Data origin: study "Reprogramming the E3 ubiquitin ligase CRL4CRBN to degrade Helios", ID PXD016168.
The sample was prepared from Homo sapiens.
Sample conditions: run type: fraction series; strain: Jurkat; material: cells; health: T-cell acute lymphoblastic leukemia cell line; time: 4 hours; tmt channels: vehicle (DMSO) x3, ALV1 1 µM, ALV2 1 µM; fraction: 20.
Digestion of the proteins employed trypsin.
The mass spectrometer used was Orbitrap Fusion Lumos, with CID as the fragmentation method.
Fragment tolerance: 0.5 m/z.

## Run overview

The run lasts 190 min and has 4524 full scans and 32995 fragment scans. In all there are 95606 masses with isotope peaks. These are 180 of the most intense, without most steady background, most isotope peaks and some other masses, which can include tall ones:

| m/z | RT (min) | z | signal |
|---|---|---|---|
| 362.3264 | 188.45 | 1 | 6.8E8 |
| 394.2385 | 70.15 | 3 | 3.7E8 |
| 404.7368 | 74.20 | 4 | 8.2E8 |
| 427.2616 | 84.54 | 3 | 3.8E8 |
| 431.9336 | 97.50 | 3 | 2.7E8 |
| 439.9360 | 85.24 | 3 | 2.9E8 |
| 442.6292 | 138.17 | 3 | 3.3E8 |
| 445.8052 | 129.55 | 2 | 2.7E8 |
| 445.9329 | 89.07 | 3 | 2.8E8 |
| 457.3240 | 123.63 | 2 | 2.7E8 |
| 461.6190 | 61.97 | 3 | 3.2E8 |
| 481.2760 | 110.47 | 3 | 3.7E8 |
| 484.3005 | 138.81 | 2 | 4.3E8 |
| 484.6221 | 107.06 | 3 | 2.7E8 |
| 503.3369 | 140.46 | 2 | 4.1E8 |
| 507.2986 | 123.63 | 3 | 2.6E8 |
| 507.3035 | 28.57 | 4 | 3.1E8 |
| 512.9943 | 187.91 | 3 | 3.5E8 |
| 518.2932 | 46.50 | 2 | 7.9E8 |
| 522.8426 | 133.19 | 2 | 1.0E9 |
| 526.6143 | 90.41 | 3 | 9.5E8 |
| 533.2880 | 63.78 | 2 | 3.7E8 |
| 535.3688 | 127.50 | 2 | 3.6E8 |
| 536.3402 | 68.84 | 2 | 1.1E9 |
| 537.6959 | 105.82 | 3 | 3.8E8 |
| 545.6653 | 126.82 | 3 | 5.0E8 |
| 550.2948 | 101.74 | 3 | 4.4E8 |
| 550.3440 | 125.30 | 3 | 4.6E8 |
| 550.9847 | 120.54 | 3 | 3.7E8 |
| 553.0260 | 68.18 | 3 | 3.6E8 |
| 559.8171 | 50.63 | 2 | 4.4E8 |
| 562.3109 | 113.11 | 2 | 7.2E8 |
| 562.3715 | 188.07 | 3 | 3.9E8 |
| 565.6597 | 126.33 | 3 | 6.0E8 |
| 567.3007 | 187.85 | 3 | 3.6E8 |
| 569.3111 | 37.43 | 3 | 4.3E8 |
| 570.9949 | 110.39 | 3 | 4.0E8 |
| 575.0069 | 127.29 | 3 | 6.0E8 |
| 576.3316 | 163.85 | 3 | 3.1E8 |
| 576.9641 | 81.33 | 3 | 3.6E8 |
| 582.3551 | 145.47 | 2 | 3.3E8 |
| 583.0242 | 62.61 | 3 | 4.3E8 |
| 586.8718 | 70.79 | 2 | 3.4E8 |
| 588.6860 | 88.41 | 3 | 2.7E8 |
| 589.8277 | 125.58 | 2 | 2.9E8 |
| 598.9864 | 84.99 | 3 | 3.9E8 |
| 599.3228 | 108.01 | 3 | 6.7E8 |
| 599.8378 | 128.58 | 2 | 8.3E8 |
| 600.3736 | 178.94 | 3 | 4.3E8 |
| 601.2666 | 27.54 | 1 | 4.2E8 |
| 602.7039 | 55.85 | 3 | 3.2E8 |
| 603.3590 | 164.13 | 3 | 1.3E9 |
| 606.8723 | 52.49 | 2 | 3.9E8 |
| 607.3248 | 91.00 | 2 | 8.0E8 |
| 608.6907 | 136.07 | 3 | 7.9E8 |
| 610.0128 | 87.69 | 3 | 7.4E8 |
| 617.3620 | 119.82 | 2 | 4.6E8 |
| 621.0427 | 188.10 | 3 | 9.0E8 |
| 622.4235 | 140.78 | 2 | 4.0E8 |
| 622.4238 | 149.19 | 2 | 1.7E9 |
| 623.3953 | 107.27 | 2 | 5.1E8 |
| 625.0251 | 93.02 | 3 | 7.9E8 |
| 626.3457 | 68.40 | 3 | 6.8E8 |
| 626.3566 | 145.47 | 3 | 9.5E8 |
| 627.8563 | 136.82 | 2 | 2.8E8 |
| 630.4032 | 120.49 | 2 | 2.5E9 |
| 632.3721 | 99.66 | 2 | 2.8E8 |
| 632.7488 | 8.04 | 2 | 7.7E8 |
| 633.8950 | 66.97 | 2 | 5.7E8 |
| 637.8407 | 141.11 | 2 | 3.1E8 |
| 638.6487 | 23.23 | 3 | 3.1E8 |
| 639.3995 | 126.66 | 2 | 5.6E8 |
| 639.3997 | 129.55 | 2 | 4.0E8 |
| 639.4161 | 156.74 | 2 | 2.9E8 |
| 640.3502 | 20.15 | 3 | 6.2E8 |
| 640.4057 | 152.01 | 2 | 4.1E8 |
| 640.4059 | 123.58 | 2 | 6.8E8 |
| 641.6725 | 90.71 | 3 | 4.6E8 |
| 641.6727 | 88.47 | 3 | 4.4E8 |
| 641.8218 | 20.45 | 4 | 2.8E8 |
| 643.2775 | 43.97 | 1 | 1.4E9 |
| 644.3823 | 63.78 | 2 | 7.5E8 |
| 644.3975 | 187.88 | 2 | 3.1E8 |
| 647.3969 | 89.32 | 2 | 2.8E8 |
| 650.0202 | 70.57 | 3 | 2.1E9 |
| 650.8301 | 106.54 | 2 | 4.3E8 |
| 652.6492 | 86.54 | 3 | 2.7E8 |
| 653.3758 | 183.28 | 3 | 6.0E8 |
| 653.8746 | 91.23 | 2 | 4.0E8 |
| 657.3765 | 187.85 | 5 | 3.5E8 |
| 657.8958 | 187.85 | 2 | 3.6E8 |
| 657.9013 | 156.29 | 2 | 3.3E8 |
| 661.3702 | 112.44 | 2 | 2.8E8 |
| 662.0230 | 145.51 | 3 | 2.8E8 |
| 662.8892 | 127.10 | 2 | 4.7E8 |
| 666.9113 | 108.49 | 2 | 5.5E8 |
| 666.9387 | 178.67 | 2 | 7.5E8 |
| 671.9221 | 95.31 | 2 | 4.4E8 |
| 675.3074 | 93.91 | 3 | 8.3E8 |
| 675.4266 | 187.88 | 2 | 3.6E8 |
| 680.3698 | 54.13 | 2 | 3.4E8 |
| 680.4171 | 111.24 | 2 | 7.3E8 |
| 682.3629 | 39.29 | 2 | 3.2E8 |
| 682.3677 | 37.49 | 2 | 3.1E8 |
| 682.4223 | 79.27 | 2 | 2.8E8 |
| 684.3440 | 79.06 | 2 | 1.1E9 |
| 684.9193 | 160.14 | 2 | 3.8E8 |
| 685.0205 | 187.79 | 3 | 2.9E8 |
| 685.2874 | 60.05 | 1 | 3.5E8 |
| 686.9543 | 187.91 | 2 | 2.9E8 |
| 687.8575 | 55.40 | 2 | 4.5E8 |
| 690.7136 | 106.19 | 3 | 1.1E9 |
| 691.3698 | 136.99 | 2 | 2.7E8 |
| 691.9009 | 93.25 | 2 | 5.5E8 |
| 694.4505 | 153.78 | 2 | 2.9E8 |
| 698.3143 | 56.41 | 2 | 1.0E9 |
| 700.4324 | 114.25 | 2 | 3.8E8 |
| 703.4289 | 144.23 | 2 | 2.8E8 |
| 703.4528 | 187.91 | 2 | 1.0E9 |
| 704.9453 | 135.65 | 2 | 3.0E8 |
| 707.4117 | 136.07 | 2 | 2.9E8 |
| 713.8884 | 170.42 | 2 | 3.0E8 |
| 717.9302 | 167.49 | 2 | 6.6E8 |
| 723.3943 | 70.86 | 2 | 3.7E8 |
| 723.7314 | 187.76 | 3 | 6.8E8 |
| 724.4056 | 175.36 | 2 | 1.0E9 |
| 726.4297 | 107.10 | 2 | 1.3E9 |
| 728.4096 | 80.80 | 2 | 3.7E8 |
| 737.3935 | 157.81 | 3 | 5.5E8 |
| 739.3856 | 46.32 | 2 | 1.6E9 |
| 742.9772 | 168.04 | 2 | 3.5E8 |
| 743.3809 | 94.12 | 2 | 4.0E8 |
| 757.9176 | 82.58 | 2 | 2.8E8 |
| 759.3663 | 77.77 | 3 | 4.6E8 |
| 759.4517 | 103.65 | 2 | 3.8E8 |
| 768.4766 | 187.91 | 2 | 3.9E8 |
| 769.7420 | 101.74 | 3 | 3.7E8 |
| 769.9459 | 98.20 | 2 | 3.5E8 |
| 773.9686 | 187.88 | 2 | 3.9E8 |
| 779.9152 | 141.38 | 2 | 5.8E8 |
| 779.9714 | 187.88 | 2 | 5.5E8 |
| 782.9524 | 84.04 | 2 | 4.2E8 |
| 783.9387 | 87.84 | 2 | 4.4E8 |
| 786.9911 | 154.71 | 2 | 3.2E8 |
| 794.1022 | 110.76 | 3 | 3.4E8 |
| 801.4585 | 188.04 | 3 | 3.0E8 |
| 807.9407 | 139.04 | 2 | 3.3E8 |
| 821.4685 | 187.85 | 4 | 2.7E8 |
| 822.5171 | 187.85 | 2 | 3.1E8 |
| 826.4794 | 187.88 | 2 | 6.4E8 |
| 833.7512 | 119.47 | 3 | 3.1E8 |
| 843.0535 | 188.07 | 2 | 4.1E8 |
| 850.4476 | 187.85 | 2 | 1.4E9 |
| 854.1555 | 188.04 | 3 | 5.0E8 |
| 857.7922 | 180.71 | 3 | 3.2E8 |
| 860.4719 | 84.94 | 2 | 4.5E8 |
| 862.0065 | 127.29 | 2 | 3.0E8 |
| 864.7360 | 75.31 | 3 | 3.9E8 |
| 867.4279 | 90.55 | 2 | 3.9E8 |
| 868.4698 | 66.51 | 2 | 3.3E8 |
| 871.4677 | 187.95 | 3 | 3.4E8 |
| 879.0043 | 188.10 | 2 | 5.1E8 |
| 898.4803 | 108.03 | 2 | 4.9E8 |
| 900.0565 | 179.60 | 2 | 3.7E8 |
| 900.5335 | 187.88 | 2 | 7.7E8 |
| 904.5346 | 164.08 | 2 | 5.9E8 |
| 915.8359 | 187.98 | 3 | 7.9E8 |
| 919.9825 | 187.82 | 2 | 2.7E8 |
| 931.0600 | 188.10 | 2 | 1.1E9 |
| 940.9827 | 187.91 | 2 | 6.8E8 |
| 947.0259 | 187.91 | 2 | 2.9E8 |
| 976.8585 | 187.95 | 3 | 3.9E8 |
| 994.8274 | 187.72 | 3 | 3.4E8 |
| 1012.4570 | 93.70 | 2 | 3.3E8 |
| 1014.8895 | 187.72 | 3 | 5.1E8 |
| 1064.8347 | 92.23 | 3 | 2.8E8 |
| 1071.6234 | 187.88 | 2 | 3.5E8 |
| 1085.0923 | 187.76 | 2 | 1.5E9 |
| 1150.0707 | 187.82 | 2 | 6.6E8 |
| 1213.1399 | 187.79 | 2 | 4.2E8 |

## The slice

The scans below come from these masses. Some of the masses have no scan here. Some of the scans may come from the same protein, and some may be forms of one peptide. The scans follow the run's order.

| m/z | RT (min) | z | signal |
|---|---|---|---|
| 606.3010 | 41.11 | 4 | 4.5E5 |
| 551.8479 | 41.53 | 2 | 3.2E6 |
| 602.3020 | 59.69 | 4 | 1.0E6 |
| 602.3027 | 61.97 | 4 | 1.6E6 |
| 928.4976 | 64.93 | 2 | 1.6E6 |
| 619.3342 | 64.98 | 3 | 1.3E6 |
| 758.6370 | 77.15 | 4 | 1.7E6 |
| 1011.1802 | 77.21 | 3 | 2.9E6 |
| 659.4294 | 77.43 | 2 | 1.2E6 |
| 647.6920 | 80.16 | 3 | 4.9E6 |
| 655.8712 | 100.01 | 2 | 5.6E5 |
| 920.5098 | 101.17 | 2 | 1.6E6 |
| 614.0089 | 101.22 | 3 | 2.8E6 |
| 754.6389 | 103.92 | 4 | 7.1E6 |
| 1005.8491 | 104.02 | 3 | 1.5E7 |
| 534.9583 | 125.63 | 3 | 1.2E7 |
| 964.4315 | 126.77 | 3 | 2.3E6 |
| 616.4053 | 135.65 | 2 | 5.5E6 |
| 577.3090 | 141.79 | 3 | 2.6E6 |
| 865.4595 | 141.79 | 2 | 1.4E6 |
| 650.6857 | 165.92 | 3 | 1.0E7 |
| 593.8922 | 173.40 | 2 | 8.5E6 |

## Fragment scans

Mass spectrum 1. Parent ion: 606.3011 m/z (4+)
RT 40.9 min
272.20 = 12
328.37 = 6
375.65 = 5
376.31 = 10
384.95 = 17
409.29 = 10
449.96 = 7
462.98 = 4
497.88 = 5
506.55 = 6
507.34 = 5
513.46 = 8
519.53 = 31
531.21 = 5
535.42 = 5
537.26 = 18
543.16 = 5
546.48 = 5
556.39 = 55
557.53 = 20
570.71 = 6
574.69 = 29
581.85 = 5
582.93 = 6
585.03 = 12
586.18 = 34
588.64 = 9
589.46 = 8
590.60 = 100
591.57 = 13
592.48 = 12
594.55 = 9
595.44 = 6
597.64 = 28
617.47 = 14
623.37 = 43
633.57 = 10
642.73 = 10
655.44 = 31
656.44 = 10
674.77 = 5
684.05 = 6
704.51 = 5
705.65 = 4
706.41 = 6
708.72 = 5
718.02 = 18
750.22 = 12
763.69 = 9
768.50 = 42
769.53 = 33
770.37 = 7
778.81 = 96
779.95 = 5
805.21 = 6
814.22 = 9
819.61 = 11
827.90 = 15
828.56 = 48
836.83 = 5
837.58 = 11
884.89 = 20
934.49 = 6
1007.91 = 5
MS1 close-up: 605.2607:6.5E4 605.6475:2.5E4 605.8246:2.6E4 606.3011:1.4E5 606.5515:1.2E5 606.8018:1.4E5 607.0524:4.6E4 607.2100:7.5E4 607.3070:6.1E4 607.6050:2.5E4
Peak identities:
mz,ion
778.81,b13²⁺
556.39,y4 or b3
623.37,y17³⁺
768.50,y6
655.44,y5
884.89,b15²⁺
718.02,b18³⁺
384.95,y6²⁺
827.90,b14²⁺ or y15-H2O²⁺
272.20,y2
750.22,b12²⁺ or b19³⁺
656.44,y5+i
409.29,y3
642.73,b10²⁺
633.57,b10-H2O²⁺
763.69,y14²⁺
328.37,y5²⁺
535.42,b8²⁺
462.98,y8²⁺
Sequence: [+229.1629]-NPDGHM[+15.9949]DGLTTNGVLVM[+15.9949]HPR
Confidence: 99%
Source protein: E3 ubiquitin-protein ligase pellino homolog 2 (PELI2, Q9HAT8)

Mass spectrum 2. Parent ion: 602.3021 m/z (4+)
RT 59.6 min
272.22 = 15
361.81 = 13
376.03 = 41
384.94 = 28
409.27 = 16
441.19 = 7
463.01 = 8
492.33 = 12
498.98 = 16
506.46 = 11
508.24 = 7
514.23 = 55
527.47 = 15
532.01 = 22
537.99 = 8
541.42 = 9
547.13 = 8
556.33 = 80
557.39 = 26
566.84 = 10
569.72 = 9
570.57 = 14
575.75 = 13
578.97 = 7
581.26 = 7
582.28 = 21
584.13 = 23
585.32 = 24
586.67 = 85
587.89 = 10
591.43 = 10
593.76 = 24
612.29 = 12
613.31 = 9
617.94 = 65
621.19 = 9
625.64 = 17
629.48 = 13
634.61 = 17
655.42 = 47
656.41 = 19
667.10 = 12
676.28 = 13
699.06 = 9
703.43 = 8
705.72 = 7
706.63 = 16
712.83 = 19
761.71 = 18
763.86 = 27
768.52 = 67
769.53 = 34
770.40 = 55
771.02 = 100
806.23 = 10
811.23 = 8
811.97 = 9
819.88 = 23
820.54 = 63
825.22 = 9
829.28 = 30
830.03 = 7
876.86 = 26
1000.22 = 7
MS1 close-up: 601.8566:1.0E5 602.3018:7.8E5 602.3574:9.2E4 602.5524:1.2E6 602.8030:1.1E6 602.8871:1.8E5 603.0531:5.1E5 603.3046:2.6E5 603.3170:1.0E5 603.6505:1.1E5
Compared with scan 1, this peptide measures about 16.00 Da lighter. The peaks in common include scan 1's y2, y3, y5, y6, y6²⁺, y8²⁺ and y14²⁺. Moved by the same mass, divided by the ion's charge: that scan's b8²⁺ to 527.47, b10²⁺ to 634.61, b13²⁺ to 770.40, b15²⁺ to 876.86, y17³⁺ to 617.94.
Peak identities:
mz,ion
556.33,y4 or b3
768.52,y6
617.94,y17³⁺
770.40,b13²⁺
655.42,y5
376.03,b5²⁺
769.53,y6+i
829.28,y15²⁺
384.94,y6²⁺
763.86,y14²⁺
876.86,b15²⁺
819.88,b14²⁺ or y15-H2O²⁺
584.13,b9²⁺
656.41,y5+i
634.61,b10²⁺
409.27,y3
498.98,b7²⁺
527.47,b8²⁺
272.22,y2
570.57,y10²⁺
621.19,y11²⁺
463.01,y8²⁺
Sequence: [+229.1629]-NPDGHMDGLTTNGVLVM[+15.9949]HPR
Confidence: 99%
Source protein: E3 ubiquitin-protein ligase pellino homolog 2 (PELI2, Q9HAT8)

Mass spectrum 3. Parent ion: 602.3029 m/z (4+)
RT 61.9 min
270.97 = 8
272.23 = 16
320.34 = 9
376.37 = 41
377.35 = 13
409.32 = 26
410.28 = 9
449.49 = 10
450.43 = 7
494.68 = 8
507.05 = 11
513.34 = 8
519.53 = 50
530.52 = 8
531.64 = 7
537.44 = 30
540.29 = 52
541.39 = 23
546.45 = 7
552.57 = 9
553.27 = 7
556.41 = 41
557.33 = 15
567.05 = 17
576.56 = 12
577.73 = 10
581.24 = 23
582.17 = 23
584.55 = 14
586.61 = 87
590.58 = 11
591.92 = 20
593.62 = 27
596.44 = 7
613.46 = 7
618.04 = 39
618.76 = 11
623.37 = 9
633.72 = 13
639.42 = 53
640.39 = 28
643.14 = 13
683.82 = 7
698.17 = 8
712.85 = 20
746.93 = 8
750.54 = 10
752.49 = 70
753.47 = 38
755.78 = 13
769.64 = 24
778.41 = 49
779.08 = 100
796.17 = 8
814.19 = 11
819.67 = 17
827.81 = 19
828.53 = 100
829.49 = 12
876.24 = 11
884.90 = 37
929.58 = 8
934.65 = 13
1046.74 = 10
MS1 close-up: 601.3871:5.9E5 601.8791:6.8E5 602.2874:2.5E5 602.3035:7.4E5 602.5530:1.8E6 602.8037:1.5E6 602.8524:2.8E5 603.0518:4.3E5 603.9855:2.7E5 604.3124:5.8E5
Same precursor as scan 2, but 2 min later. A modification may sit on another residue here, which would move the fragments between the two sites. Shared peaks include scan 2's y2, y3 and y17³⁺.
Peak identities:
mz,ion
752.49,y6
639.42,y5
540.29,y4
778.41,b13²⁺
556.41,b3
618.04,y17³⁺
753.47,y6+i
884.90,b15²⁺
640.39,y5+i
409.32,y3
769.64,b13-H2O²⁺
541.39,y4+i
591.92,b9²⁺
827.81,b14²⁺
272.23,y2
557.33,b3+i
755.78,y14²⁺
507.05,b7²⁺
449.49,b6²⁺
410.28,y3+i
320.34,y5²⁺
698.17,y13²⁺
270.97,y4²⁺
596.44,b4-NH3
683.82,b11-H2O²⁺
613.46,b4
Sequence: [+229.1629]-NPDGHM[+15.9949]DGLTTNGVLVMHPR
Confidence: 99%
Source protein: E3 ubiquitin-protein ligase pellino homolog 2 (PELI2, Q9HAT8)

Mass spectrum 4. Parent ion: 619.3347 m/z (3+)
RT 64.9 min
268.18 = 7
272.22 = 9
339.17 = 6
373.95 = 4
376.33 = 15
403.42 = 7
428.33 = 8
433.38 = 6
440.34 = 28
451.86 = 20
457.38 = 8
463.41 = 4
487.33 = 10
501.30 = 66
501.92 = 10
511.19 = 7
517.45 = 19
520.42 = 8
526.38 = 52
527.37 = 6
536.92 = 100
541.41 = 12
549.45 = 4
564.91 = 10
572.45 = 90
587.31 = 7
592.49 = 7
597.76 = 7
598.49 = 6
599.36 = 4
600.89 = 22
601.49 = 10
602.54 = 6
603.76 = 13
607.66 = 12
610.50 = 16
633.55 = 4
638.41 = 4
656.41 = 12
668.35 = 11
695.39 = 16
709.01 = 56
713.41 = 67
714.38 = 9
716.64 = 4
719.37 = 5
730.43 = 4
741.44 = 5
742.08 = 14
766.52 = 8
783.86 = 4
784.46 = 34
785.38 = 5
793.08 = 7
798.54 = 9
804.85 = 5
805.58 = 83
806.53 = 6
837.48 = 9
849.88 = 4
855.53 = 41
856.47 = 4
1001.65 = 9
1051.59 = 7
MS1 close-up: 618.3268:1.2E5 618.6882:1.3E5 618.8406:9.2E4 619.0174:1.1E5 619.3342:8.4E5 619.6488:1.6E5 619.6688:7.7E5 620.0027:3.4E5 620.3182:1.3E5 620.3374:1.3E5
Peak identities:
mz,ion
536.92,b8²⁺
572.45,b9²⁺
805.58,b5
713.41,y7
501.30,b7²⁺
709.01,b12²⁺
526.38,y11²⁺
855.53,y9
784.46,y8
440.34,y4
600.89,b10²⁺
451.86,b6²⁺
517.45,y11-H2O²⁺
695.39,y7-H2O
656.41,y6
541.41,y5
272.22,y2
1001.65,b7
837.48,y9-H2O
714.38,y7+i
457.38,b2
428.33,y9²⁺
1051.59,y11
793.08,b14²⁺
806.53,b5+i
785.38,y8+i
856.47,y9+i
638.41,y6-H2O
Sequence: [+229.1629]-NLYGQPVAAGDTPAPR
Confidence: 99%
Source protein: RRP12-like protein (RRP12, Q5JTH9)

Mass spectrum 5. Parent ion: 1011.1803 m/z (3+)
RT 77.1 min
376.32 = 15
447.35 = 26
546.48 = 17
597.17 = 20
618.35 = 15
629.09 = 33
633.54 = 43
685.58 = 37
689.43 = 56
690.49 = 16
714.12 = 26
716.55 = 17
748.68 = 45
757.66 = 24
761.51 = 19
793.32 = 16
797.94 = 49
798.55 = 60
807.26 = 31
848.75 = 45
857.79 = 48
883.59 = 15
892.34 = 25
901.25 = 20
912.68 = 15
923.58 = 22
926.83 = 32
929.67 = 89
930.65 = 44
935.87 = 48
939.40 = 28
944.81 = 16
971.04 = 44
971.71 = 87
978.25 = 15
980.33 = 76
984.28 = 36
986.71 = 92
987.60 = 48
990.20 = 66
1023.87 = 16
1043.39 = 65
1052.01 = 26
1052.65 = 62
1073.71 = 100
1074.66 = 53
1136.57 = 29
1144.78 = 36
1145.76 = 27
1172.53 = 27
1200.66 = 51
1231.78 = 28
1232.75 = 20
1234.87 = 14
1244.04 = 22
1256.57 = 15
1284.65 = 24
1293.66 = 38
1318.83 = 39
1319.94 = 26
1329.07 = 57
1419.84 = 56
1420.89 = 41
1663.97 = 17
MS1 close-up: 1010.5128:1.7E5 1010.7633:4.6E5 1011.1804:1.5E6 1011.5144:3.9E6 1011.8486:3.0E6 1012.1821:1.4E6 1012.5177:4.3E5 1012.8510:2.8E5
Peak identities:
mz,ion
1073.71,y9
986.71,y8
929.67,y7
980.33,b17²⁺
1329.07,b25²⁺
689.43,b4
1419.84,y13
1074.66,y9+i
797.94,b13-H2O²⁺
857.79,b14²⁺
987.60,y8+i
930.65,y7+i
971.04,b17-H2O²⁺
633.54,y4
1420.89,y13+i
1318.83,y12
685.58,b10²⁺
1144.78,y10
629.09,b9²⁺
807.26,b13²⁺
1231.78,y11
1172.53,y22²⁺
1145.76,y10+i
447.35,y2
1052.01,b19²⁺
1319.94,y12+i
714.12,b11²⁺
757.66,b12²⁺
1244.04,b23²⁺
923.58,b6
901.25,b15²⁺
1232.75,y11+i
761.51,y5
546.48,y3
944.81,b16²⁺
690.49,b4+i
1023.87,b18²⁺
618.35,b3
376.32,y1
1256.57,b9
912.68,y7-NH3
1234.87,b23-H2O²⁺
Sequence: [+229.1629]-EC[+57.0215]VAPHM[+15.9949]ADIGSVTSSASGPAQSVAK[+229.1629]
Confidence: 99%
Source protein: RRP12-like protein (RRP12, Q5JTH9)

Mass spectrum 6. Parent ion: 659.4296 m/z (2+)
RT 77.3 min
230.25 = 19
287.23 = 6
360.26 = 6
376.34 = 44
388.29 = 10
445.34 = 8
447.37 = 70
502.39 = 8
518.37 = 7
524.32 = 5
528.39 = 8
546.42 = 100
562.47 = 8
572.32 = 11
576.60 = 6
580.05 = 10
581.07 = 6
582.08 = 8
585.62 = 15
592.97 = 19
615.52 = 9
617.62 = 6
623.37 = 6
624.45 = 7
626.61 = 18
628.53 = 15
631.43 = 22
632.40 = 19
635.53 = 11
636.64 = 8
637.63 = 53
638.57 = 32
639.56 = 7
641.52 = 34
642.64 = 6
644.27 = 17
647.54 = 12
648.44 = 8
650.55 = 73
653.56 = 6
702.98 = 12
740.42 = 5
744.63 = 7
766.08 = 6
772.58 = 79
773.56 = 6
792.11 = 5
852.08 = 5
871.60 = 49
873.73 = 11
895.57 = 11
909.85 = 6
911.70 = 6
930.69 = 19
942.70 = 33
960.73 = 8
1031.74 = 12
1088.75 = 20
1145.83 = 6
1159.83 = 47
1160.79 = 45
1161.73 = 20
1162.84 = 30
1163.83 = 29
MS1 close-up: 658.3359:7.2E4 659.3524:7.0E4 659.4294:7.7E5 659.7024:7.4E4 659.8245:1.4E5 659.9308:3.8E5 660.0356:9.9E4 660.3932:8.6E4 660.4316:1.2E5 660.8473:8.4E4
Peak identities:
mz,ion
546.42,y3
772.58,y5
650.55,prec-H2O²⁺
447.37,y2
871.60,b7
376.34,y1
641.52,b5-H2O or y4-H2O
942.70,b8
631.43,a5
930.69,y7
1031.74,y8
873.73,y6
388.29,b2
445.34,b3
744.63,a6
518.37,a4
773.56,y5+i
287.23,b1
360.26,a2
Sequence: [+229.1629]-GTGTIIVAK[+229.1629]
Confidence: 99%
Source protein: Protocadherin Fat 1 (FAT1, Q14517)

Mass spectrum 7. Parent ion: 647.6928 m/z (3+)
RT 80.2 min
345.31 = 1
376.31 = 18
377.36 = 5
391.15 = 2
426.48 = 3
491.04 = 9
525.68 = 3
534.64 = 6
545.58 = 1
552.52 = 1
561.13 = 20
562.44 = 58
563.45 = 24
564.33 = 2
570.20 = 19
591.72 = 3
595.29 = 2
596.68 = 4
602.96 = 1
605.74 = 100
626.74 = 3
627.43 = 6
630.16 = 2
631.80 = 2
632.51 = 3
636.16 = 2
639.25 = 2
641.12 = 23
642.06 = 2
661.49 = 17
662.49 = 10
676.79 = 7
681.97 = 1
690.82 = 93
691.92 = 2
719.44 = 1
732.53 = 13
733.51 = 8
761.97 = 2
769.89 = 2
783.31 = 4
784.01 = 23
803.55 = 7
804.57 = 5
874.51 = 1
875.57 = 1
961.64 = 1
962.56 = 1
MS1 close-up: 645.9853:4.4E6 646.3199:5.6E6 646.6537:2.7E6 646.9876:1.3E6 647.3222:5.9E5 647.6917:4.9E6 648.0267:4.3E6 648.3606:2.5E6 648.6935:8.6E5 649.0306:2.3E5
Peak identities:
mz,ion
605.74,b10²⁺
690.82,b12²⁺
562.44,y2
563.45,y2+i
641.12,b11²⁺
561.13,b9-H2O²⁺
570.20,b9²⁺
376.31,y1
661.49,y3
732.53,y4
491.04,b7²⁺
803.55,y5
377.36,y1+i
783.31,b13²⁺
426.48,b6²⁺
961.64,y7
Sequence: [+229.1629]-DLHGQAESAAAVWK[+229.1629]
Confidence: 99%
Source protein: E3 ubiquitin-protein ligase RNF187 (RNF187, Q5TA31)

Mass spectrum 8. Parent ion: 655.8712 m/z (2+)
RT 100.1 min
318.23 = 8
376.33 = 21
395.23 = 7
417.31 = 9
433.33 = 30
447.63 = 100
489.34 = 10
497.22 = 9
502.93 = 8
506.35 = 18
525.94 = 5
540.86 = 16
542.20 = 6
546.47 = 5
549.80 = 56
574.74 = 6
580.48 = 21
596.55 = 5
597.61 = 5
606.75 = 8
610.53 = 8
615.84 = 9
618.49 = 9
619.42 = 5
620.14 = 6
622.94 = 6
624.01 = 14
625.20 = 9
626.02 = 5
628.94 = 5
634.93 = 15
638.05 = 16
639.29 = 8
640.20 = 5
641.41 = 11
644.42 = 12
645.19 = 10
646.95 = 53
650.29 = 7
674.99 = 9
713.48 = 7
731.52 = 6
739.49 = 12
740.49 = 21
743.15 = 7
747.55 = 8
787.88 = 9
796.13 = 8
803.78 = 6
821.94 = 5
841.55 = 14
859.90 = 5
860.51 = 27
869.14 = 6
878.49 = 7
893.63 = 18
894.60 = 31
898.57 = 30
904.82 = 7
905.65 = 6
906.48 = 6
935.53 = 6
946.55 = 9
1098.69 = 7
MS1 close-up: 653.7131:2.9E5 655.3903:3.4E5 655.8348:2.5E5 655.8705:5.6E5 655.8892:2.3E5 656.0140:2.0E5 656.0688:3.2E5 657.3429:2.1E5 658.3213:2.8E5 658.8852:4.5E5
Peak identities:
mz,ion
549.80,y8²⁺
646.95,prec-H2O²⁺
433.33,y2
898.57,y6
860.51,b8-H2O
376.33,y1
740.49,y4
580.48,y3
506.35,y7²⁺
841.55,y5
713.48,b7-H2O
878.49,b8
1098.69,y8
935.53,b9
731.52,b7
Sequence: LVSLGTC[+57.0215]FGK[+229.1629]
Confidence: 99%
Source protein: 60S ribosome subunit biogenesis protein NIP7 homolog (NIP7, Q9Y221)

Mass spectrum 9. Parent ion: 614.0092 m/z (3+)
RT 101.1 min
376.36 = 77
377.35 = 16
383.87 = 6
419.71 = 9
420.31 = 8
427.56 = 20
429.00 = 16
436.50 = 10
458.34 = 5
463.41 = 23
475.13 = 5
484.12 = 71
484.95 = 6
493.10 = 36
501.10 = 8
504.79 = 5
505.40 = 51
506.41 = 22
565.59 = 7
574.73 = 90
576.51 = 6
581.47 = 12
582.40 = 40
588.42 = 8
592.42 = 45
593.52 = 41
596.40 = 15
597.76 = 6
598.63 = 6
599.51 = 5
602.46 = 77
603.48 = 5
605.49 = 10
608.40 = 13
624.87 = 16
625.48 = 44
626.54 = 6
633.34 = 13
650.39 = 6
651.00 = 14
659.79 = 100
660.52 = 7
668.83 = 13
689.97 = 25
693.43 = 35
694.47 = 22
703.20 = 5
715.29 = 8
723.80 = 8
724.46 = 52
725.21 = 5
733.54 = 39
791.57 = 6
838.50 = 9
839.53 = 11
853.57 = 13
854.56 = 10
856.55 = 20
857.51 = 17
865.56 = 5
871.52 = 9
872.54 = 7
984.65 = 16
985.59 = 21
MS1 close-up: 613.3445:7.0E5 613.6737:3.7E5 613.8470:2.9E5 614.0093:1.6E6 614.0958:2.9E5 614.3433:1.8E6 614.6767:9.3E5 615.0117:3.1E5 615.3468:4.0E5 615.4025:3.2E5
Peak identities:
mz,ion
574.73,b9²⁺
376.36,y1
484.12,b8-H2O²⁺
505.40,y2
592.42,y3
493.10,b8²⁺
693.43,y4
506.41,y2+i
856.55,y5
429.00,y5²⁺
984.65,b8
624.87,b10²⁺
377.35,y1+i
853.57,b7-H2O
839.53,y5-NH3
436.50,b7²⁺
871.52,b7
838.50,y5-H2O
383.87,b6-H2O²⁺
458.34,b2
Sequence: [+229.1629]-LDPATGSLYTSEK[+229.1629]
Confidence: 99%
Source protein: Protocadherin Fat 1 (FAT1, Q14517)

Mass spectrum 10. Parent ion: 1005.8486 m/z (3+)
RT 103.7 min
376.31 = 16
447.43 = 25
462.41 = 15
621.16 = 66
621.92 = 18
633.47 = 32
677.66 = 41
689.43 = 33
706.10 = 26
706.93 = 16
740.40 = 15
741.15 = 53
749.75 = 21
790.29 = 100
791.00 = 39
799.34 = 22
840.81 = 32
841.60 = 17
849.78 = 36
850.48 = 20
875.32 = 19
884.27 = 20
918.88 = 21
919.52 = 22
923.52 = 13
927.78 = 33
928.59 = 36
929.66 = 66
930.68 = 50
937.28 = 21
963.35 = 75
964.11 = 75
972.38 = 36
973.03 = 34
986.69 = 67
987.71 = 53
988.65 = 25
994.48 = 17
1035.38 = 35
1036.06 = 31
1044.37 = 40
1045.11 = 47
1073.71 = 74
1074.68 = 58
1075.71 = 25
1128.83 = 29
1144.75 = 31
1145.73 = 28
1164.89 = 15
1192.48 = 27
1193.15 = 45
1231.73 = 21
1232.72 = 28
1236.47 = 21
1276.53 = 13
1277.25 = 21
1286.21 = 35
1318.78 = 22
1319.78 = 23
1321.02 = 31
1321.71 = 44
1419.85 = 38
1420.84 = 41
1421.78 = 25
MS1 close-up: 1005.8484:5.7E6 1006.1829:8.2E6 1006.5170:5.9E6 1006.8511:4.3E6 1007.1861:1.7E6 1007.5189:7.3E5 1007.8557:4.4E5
Against scan 5, this peptide measures about 16.00 Da lighter. Shared peaks include scan 5's y4, y7, y8, y9, y10, y11, y12 and y13. Shifted by that mass, divided by the ion's charge: scan 5's b9²⁺ to 621.16, b10²⁺ to 677.66, b11²⁺ to 706.10, b12²⁺ to 749.75, b13²⁺ to 799.34.
Peak identities:
mz,ion
1073.71,y9
986.69,y8
929.66,y7
621.16,b9²⁺
1074.68,y9+i
987.71,y8+i
930.68,y7+i
1420.84,y13+i
677.66,b10²⁺
1044.37,b19²⁺
1419.85,y13
972.38,b17²⁺
849.78,b14²⁺
689.43,b4
633.47,y4
1144.75,y10
1321.02,b25²⁺
1145.73,y10+i
1192.48,b22²⁺
706.10,b11²⁺
447.43,y2
1318.78,y12
799.34,b13²⁺
749.75,b12²⁺
1231.73,y11
884.27,b15-H2O²⁺
376.31,y1
462.41,b6²⁺
923.52,b6
Sequence: [+229.1629]-EC[+57.0215]VAPHMADIGSVTSSASGPAQSVAK[+229.1629]
Confidence: 99%
Source protein: RRP12-like protein (RRP12, Q5JTH9)

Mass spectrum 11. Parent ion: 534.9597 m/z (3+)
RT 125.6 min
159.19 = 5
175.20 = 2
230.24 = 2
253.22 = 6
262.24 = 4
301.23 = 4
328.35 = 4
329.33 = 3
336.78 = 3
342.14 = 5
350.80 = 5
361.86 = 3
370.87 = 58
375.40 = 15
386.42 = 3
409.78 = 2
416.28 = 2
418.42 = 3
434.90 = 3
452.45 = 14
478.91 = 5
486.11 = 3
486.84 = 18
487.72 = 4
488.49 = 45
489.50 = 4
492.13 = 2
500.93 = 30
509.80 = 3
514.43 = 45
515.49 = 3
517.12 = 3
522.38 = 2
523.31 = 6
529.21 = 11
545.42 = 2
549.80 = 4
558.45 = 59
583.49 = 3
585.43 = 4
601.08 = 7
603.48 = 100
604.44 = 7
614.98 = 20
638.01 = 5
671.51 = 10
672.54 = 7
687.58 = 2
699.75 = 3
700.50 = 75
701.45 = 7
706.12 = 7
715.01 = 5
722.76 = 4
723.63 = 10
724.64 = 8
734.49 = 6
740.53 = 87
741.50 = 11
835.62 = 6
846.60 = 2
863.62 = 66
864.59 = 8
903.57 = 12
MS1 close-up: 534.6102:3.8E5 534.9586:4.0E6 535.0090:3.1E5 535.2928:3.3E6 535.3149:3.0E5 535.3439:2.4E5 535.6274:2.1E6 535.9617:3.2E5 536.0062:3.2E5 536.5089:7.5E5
Peak identities:
mz,ion
603.48,y5
740.53,y6
700.50,b4
863.62,b5
558.45,b7²⁺
370.87,y6²⁺
488.49,y4
514.43,b3
500.93,b6²⁺
614.98,b8²⁺
375.40,y3
452.45,y7²⁺
903.57,y7
741.50,y6+i
529.21,prec-H2O³⁺
671.51,b9²⁺
864.59,b5+i
604.44,y5+i
701.45,b4+i
159.19,imm(W)
715.01,b10²⁺
638.01,y10²⁺
489.50,y4+i
262.24,y2
386.42,b2
515.49,b3+i
175.20,y1
545.42,y8²⁺
846.60,b5-NH3
Sequence: [+229.1629]-VGQWYHDILSR
Confidence: 99%
Source protein: Pseudouridylate synthase PUS7L (PUS7L, Q9H0K6)

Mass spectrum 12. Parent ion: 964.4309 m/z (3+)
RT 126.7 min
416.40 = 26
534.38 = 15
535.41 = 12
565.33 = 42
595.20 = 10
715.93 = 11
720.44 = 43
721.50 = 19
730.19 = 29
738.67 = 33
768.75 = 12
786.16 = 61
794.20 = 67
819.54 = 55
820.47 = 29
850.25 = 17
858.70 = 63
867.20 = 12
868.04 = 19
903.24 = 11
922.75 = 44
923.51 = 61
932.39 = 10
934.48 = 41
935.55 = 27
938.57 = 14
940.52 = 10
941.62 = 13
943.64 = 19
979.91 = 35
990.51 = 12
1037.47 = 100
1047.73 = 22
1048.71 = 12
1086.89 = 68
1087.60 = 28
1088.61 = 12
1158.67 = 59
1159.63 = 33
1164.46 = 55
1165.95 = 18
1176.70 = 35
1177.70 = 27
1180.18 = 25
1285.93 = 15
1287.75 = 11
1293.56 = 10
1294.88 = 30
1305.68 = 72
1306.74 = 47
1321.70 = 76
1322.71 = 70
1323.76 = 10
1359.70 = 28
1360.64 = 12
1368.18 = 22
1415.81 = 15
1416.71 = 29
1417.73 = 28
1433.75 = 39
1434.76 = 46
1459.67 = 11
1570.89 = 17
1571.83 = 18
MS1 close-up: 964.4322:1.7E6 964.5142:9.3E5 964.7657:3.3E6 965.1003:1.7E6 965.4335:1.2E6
Peak identities:
mz,ion
1321.70,b9
1305.68,y10
1322.71,b9+i
1086.89,b16²⁺
794.20,b11²⁺
858.70,b12²⁺
786.16,y12²⁺
1158.67,b8
1164.46,y18²⁺
819.54,y6
1306.74,y10+i
922.75,b13²⁺
720.44,y5
565.33,b3
934.48,y7
1433.75,y11
979.91,b14²⁺
1176.70,y9
1159.63,b8+i
738.67,y17³⁺
1294.88,b19²⁺
1416.71,y11-NH3
730.19,b10²⁺
820.47,y6+i
1087.60,b7
1417.73,y11-NH3+i
935.55,y7+i
1177.70,y9+i
1047.73,y8
721.50,y5+i
1571.83,y12+i
1570.89,y12
534.38,y4
1088.61,b7+i
1048.71,y8+i
903.24,y14²⁺
940.52,b6
Sequence: [+229.1629]-YGDNC[+57.0215]TFAYHQEEIDVWTEER
Confidence: 99%
Source protein: Zinc finger CCCH domain-containing protein 7B (ZC3H7B, Q9UGR2)

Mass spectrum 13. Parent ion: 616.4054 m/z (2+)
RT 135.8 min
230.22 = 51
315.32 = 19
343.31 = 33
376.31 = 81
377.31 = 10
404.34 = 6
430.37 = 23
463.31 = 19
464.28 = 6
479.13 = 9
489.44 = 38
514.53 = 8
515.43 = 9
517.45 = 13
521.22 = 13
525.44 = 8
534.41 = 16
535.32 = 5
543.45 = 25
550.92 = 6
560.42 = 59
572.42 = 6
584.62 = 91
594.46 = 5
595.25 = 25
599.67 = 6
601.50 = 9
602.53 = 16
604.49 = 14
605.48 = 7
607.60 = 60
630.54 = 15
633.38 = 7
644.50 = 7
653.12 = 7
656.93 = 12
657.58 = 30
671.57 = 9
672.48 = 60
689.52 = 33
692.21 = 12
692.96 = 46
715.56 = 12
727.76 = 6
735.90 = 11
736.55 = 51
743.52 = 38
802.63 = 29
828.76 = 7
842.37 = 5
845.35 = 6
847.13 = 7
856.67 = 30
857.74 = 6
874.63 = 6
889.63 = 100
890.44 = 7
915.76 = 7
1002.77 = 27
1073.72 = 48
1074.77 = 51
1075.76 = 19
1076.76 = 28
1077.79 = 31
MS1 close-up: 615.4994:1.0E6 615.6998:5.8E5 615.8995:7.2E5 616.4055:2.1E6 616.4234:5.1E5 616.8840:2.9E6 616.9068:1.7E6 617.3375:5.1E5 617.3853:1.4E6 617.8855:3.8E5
Peak identities:
mz,ion
889.63,y6
376.31,y1
672.48,b4
607.60,prec-H2O²⁺
560.42,y3
743.52,b5
489.44,y2
343.31,b1
689.52,y4
856.67,b6
802.63,y5
543.45,b3
430.37,b2
315.32,a1
715.56,a5
377.31,y1+i
515.43,a3
671.57,y4-H2O
525.44,b3-H2O
644.50,a4
890.44,y6+i
857.74,b6+i
Sequence: [+229.1629]-LSLEALK[+229.1629]
Confidence: 80%
Other possibilities: [+229.1629]-ISLEALK[+229.1629] 10%; [+229.1629]-LSLEAIK[+229.1629] 10%
The sequence fits with Ile and with Leu.
Source protein: Ral GTPase-activating protein subunit beta (RALGAPB, Q86X10) (or a close relative)

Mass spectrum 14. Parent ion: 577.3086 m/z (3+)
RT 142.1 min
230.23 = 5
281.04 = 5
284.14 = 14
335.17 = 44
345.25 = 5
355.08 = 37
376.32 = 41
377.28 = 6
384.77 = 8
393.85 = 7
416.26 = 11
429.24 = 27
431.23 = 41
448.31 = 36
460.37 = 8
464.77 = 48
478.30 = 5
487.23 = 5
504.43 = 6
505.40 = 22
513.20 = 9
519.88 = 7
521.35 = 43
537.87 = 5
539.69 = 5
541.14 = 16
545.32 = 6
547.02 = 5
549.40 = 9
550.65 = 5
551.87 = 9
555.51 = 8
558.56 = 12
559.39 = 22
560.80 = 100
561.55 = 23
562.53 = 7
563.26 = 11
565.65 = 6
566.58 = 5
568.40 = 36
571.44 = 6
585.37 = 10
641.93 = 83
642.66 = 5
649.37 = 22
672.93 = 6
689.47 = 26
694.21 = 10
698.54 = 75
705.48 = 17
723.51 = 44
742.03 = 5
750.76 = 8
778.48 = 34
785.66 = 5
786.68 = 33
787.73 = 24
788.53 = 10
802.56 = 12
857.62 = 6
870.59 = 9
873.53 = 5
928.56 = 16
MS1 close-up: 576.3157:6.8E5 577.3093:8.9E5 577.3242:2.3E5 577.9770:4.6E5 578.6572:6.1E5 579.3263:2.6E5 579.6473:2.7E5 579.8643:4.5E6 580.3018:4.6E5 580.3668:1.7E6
Peak identities:
mz,ion
641.93,b11²⁺
698.54,b12²⁺
464.77,b8²⁺
335.17,y2
521.35,b9²⁺
448.31,y3
778.48,b13²⁺
429.24,b7²⁺
689.47,y5
561.55,y4
928.56,b8
802.56,y6
585.37,b10²⁺
562.53,y4+i
857.62,b7
345.25,b1
873.53,y7
Sequence: [+229.1629]-DGPASEAALQLLC[+57.0215]R
Confidence: 99%
Source protein: E3 ubiquitin-protein ligase RNF187 (RNF187, Q5TA31)

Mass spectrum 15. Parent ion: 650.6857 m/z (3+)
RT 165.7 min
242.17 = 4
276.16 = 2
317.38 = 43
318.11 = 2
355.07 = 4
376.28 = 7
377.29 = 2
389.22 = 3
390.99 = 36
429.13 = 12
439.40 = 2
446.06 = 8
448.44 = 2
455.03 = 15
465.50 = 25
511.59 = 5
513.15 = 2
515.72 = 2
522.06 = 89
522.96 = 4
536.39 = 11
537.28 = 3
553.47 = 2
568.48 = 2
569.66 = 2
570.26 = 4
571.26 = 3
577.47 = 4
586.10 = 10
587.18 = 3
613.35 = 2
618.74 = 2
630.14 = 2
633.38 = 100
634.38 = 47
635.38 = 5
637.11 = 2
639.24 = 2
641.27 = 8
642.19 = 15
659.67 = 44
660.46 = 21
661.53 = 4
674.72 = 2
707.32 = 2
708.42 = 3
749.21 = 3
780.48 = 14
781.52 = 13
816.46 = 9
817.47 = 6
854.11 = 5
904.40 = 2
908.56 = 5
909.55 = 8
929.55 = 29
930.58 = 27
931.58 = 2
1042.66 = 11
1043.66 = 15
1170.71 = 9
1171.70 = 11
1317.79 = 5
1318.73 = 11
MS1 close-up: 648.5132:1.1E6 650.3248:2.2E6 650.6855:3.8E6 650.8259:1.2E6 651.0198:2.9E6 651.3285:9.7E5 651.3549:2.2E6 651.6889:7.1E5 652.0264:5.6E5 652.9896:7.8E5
Peak identities:
mz,ion
633.38,y3
522.06,b7²⁺
634.38,y3+i
659.67,b9²⁺
317.38,y3²⁺
390.99,y4²⁺
929.55,b6
465.50,b6²⁺
455.03,y5²⁺
780.48,y4
1042.66,b7
536.39,y2
586.10,b8²⁺
816.46,b5
1170.71,b8
376.28,y1
817.47,b5+i
1317.79,b9
511.59,y6²⁺
908.56,y5
537.28,y2+i
377.29,y1+i
Sequence: [+229.1629]-LDDNELIQFPC[+57.0215]K[+229.1629]
Confidence: 99%
Source protein: Leucine-rich repeat protein 1 (LRR1, Q96L50)

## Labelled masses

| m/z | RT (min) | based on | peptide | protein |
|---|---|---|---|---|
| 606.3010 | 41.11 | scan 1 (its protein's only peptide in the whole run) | [+229.1629]-NPDGHM[+15.9949]DGLTTNGVLVM[+15.9949]HPR | PELI2 (rests on one peptide) |
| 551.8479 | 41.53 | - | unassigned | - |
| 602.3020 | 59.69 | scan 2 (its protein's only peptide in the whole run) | [+229.1629]-NPDGHMDGLTTNGVLVM[+15.9949]HPR | PELI2 (rests on one peptide) |
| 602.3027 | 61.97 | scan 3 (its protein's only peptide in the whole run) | [+229.1629]-NPDGHM[+15.9949]DGLTTNGVLVMHPR | PELI2 (rests on one peptide) |
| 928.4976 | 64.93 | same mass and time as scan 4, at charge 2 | [+229.1629]-NLYGQPVAAGDTPAPR | RRP12 |
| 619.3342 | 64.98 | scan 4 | [+229.1629]-NLYGQPVAAGDTPAPR | RRP12 |
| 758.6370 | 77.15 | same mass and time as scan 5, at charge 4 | [+229.1629]-EC[+57.0215]VAPHM[+15.9949]ADIGSVTSSASGPAQSVAK[+229.1629] | RRP12 |
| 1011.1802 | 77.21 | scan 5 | [+229.1629]-EC[+57.0215]VAPHM[+15.9949]ADIGSVTSSASGPAQSVAK[+229.1629] | RRP12 |
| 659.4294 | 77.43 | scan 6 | [+229.1629]-GTGTIIVAK[+229.1629] | FAT1 |
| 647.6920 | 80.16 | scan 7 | [+229.1629]-DLHGQAESAAAVWK[+229.1629] | RNF187 |
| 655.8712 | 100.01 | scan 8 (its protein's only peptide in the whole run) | LVSLGTC[+57.0215]FGK[+229.1629] | NIP7 (rests on one peptide) |
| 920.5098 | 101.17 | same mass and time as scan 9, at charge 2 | [+229.1629]-LDPATGSLYTSEK[+229.1629] | FAT1 |
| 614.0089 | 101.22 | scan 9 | [+229.1629]-LDPATGSLYTSEK[+229.1629] | FAT1 |
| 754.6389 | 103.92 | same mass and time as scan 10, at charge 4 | [+229.1629]-EC[+57.0215]VAPHMADIGSVTSSASGPAQSVAK[+229.1629] | RRP12 |
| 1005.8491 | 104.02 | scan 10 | [+229.1629]-EC[+57.0215]VAPHMADIGSVTSSASGPAQSVAK[+229.1629] | RRP12 |
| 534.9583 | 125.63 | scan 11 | [+229.1629]-VGQWYHDILSR | PUS7L |
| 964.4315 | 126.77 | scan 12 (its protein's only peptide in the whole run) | [+229.1629]-YGDNC[+57.0215]TFAYHQEEIDVWTEER | ZC3H7B (rests on one peptide) |
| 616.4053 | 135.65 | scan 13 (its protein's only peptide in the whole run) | [+229.1629]-LSLEALK[+229.1629] (I or L uncertain) | RALGAPB (or a close relative) (rests on one peptide) |
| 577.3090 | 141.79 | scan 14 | [+229.1629]-DGPASEAALQLLC[+57.0215]R | RNF187 |
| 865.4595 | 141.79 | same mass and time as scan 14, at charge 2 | [+229.1629]-DGPASEAALQLLC[+57.0215]R | RNF187 |
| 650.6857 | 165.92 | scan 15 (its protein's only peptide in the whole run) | [+229.1629]-LDDNELIQFPC[+57.0215]K[+229.1629] | LRR1 (rests on one peptide) |
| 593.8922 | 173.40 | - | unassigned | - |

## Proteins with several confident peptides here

- Scans 4, 5 and 10: 2 peptides of RRP12-like protein (RRP12, Q5JTH9). These scans cover residues 445-470 and 695-710 of its 1297 residues.
- Scans 6 and 9: 2 peptides of Protocadherin Fat 1 (FAT1, Q14517). These scans cover residues 1407-1415 and 1507-1519 of its 4588 residues.
- Scans 7 and 14: 2 peptides of E3 ubiquitin-protein ligase RNF187 (RNF187, Q5TA31). These scans cover residues 85-98 and 148-161 of its 235 residues.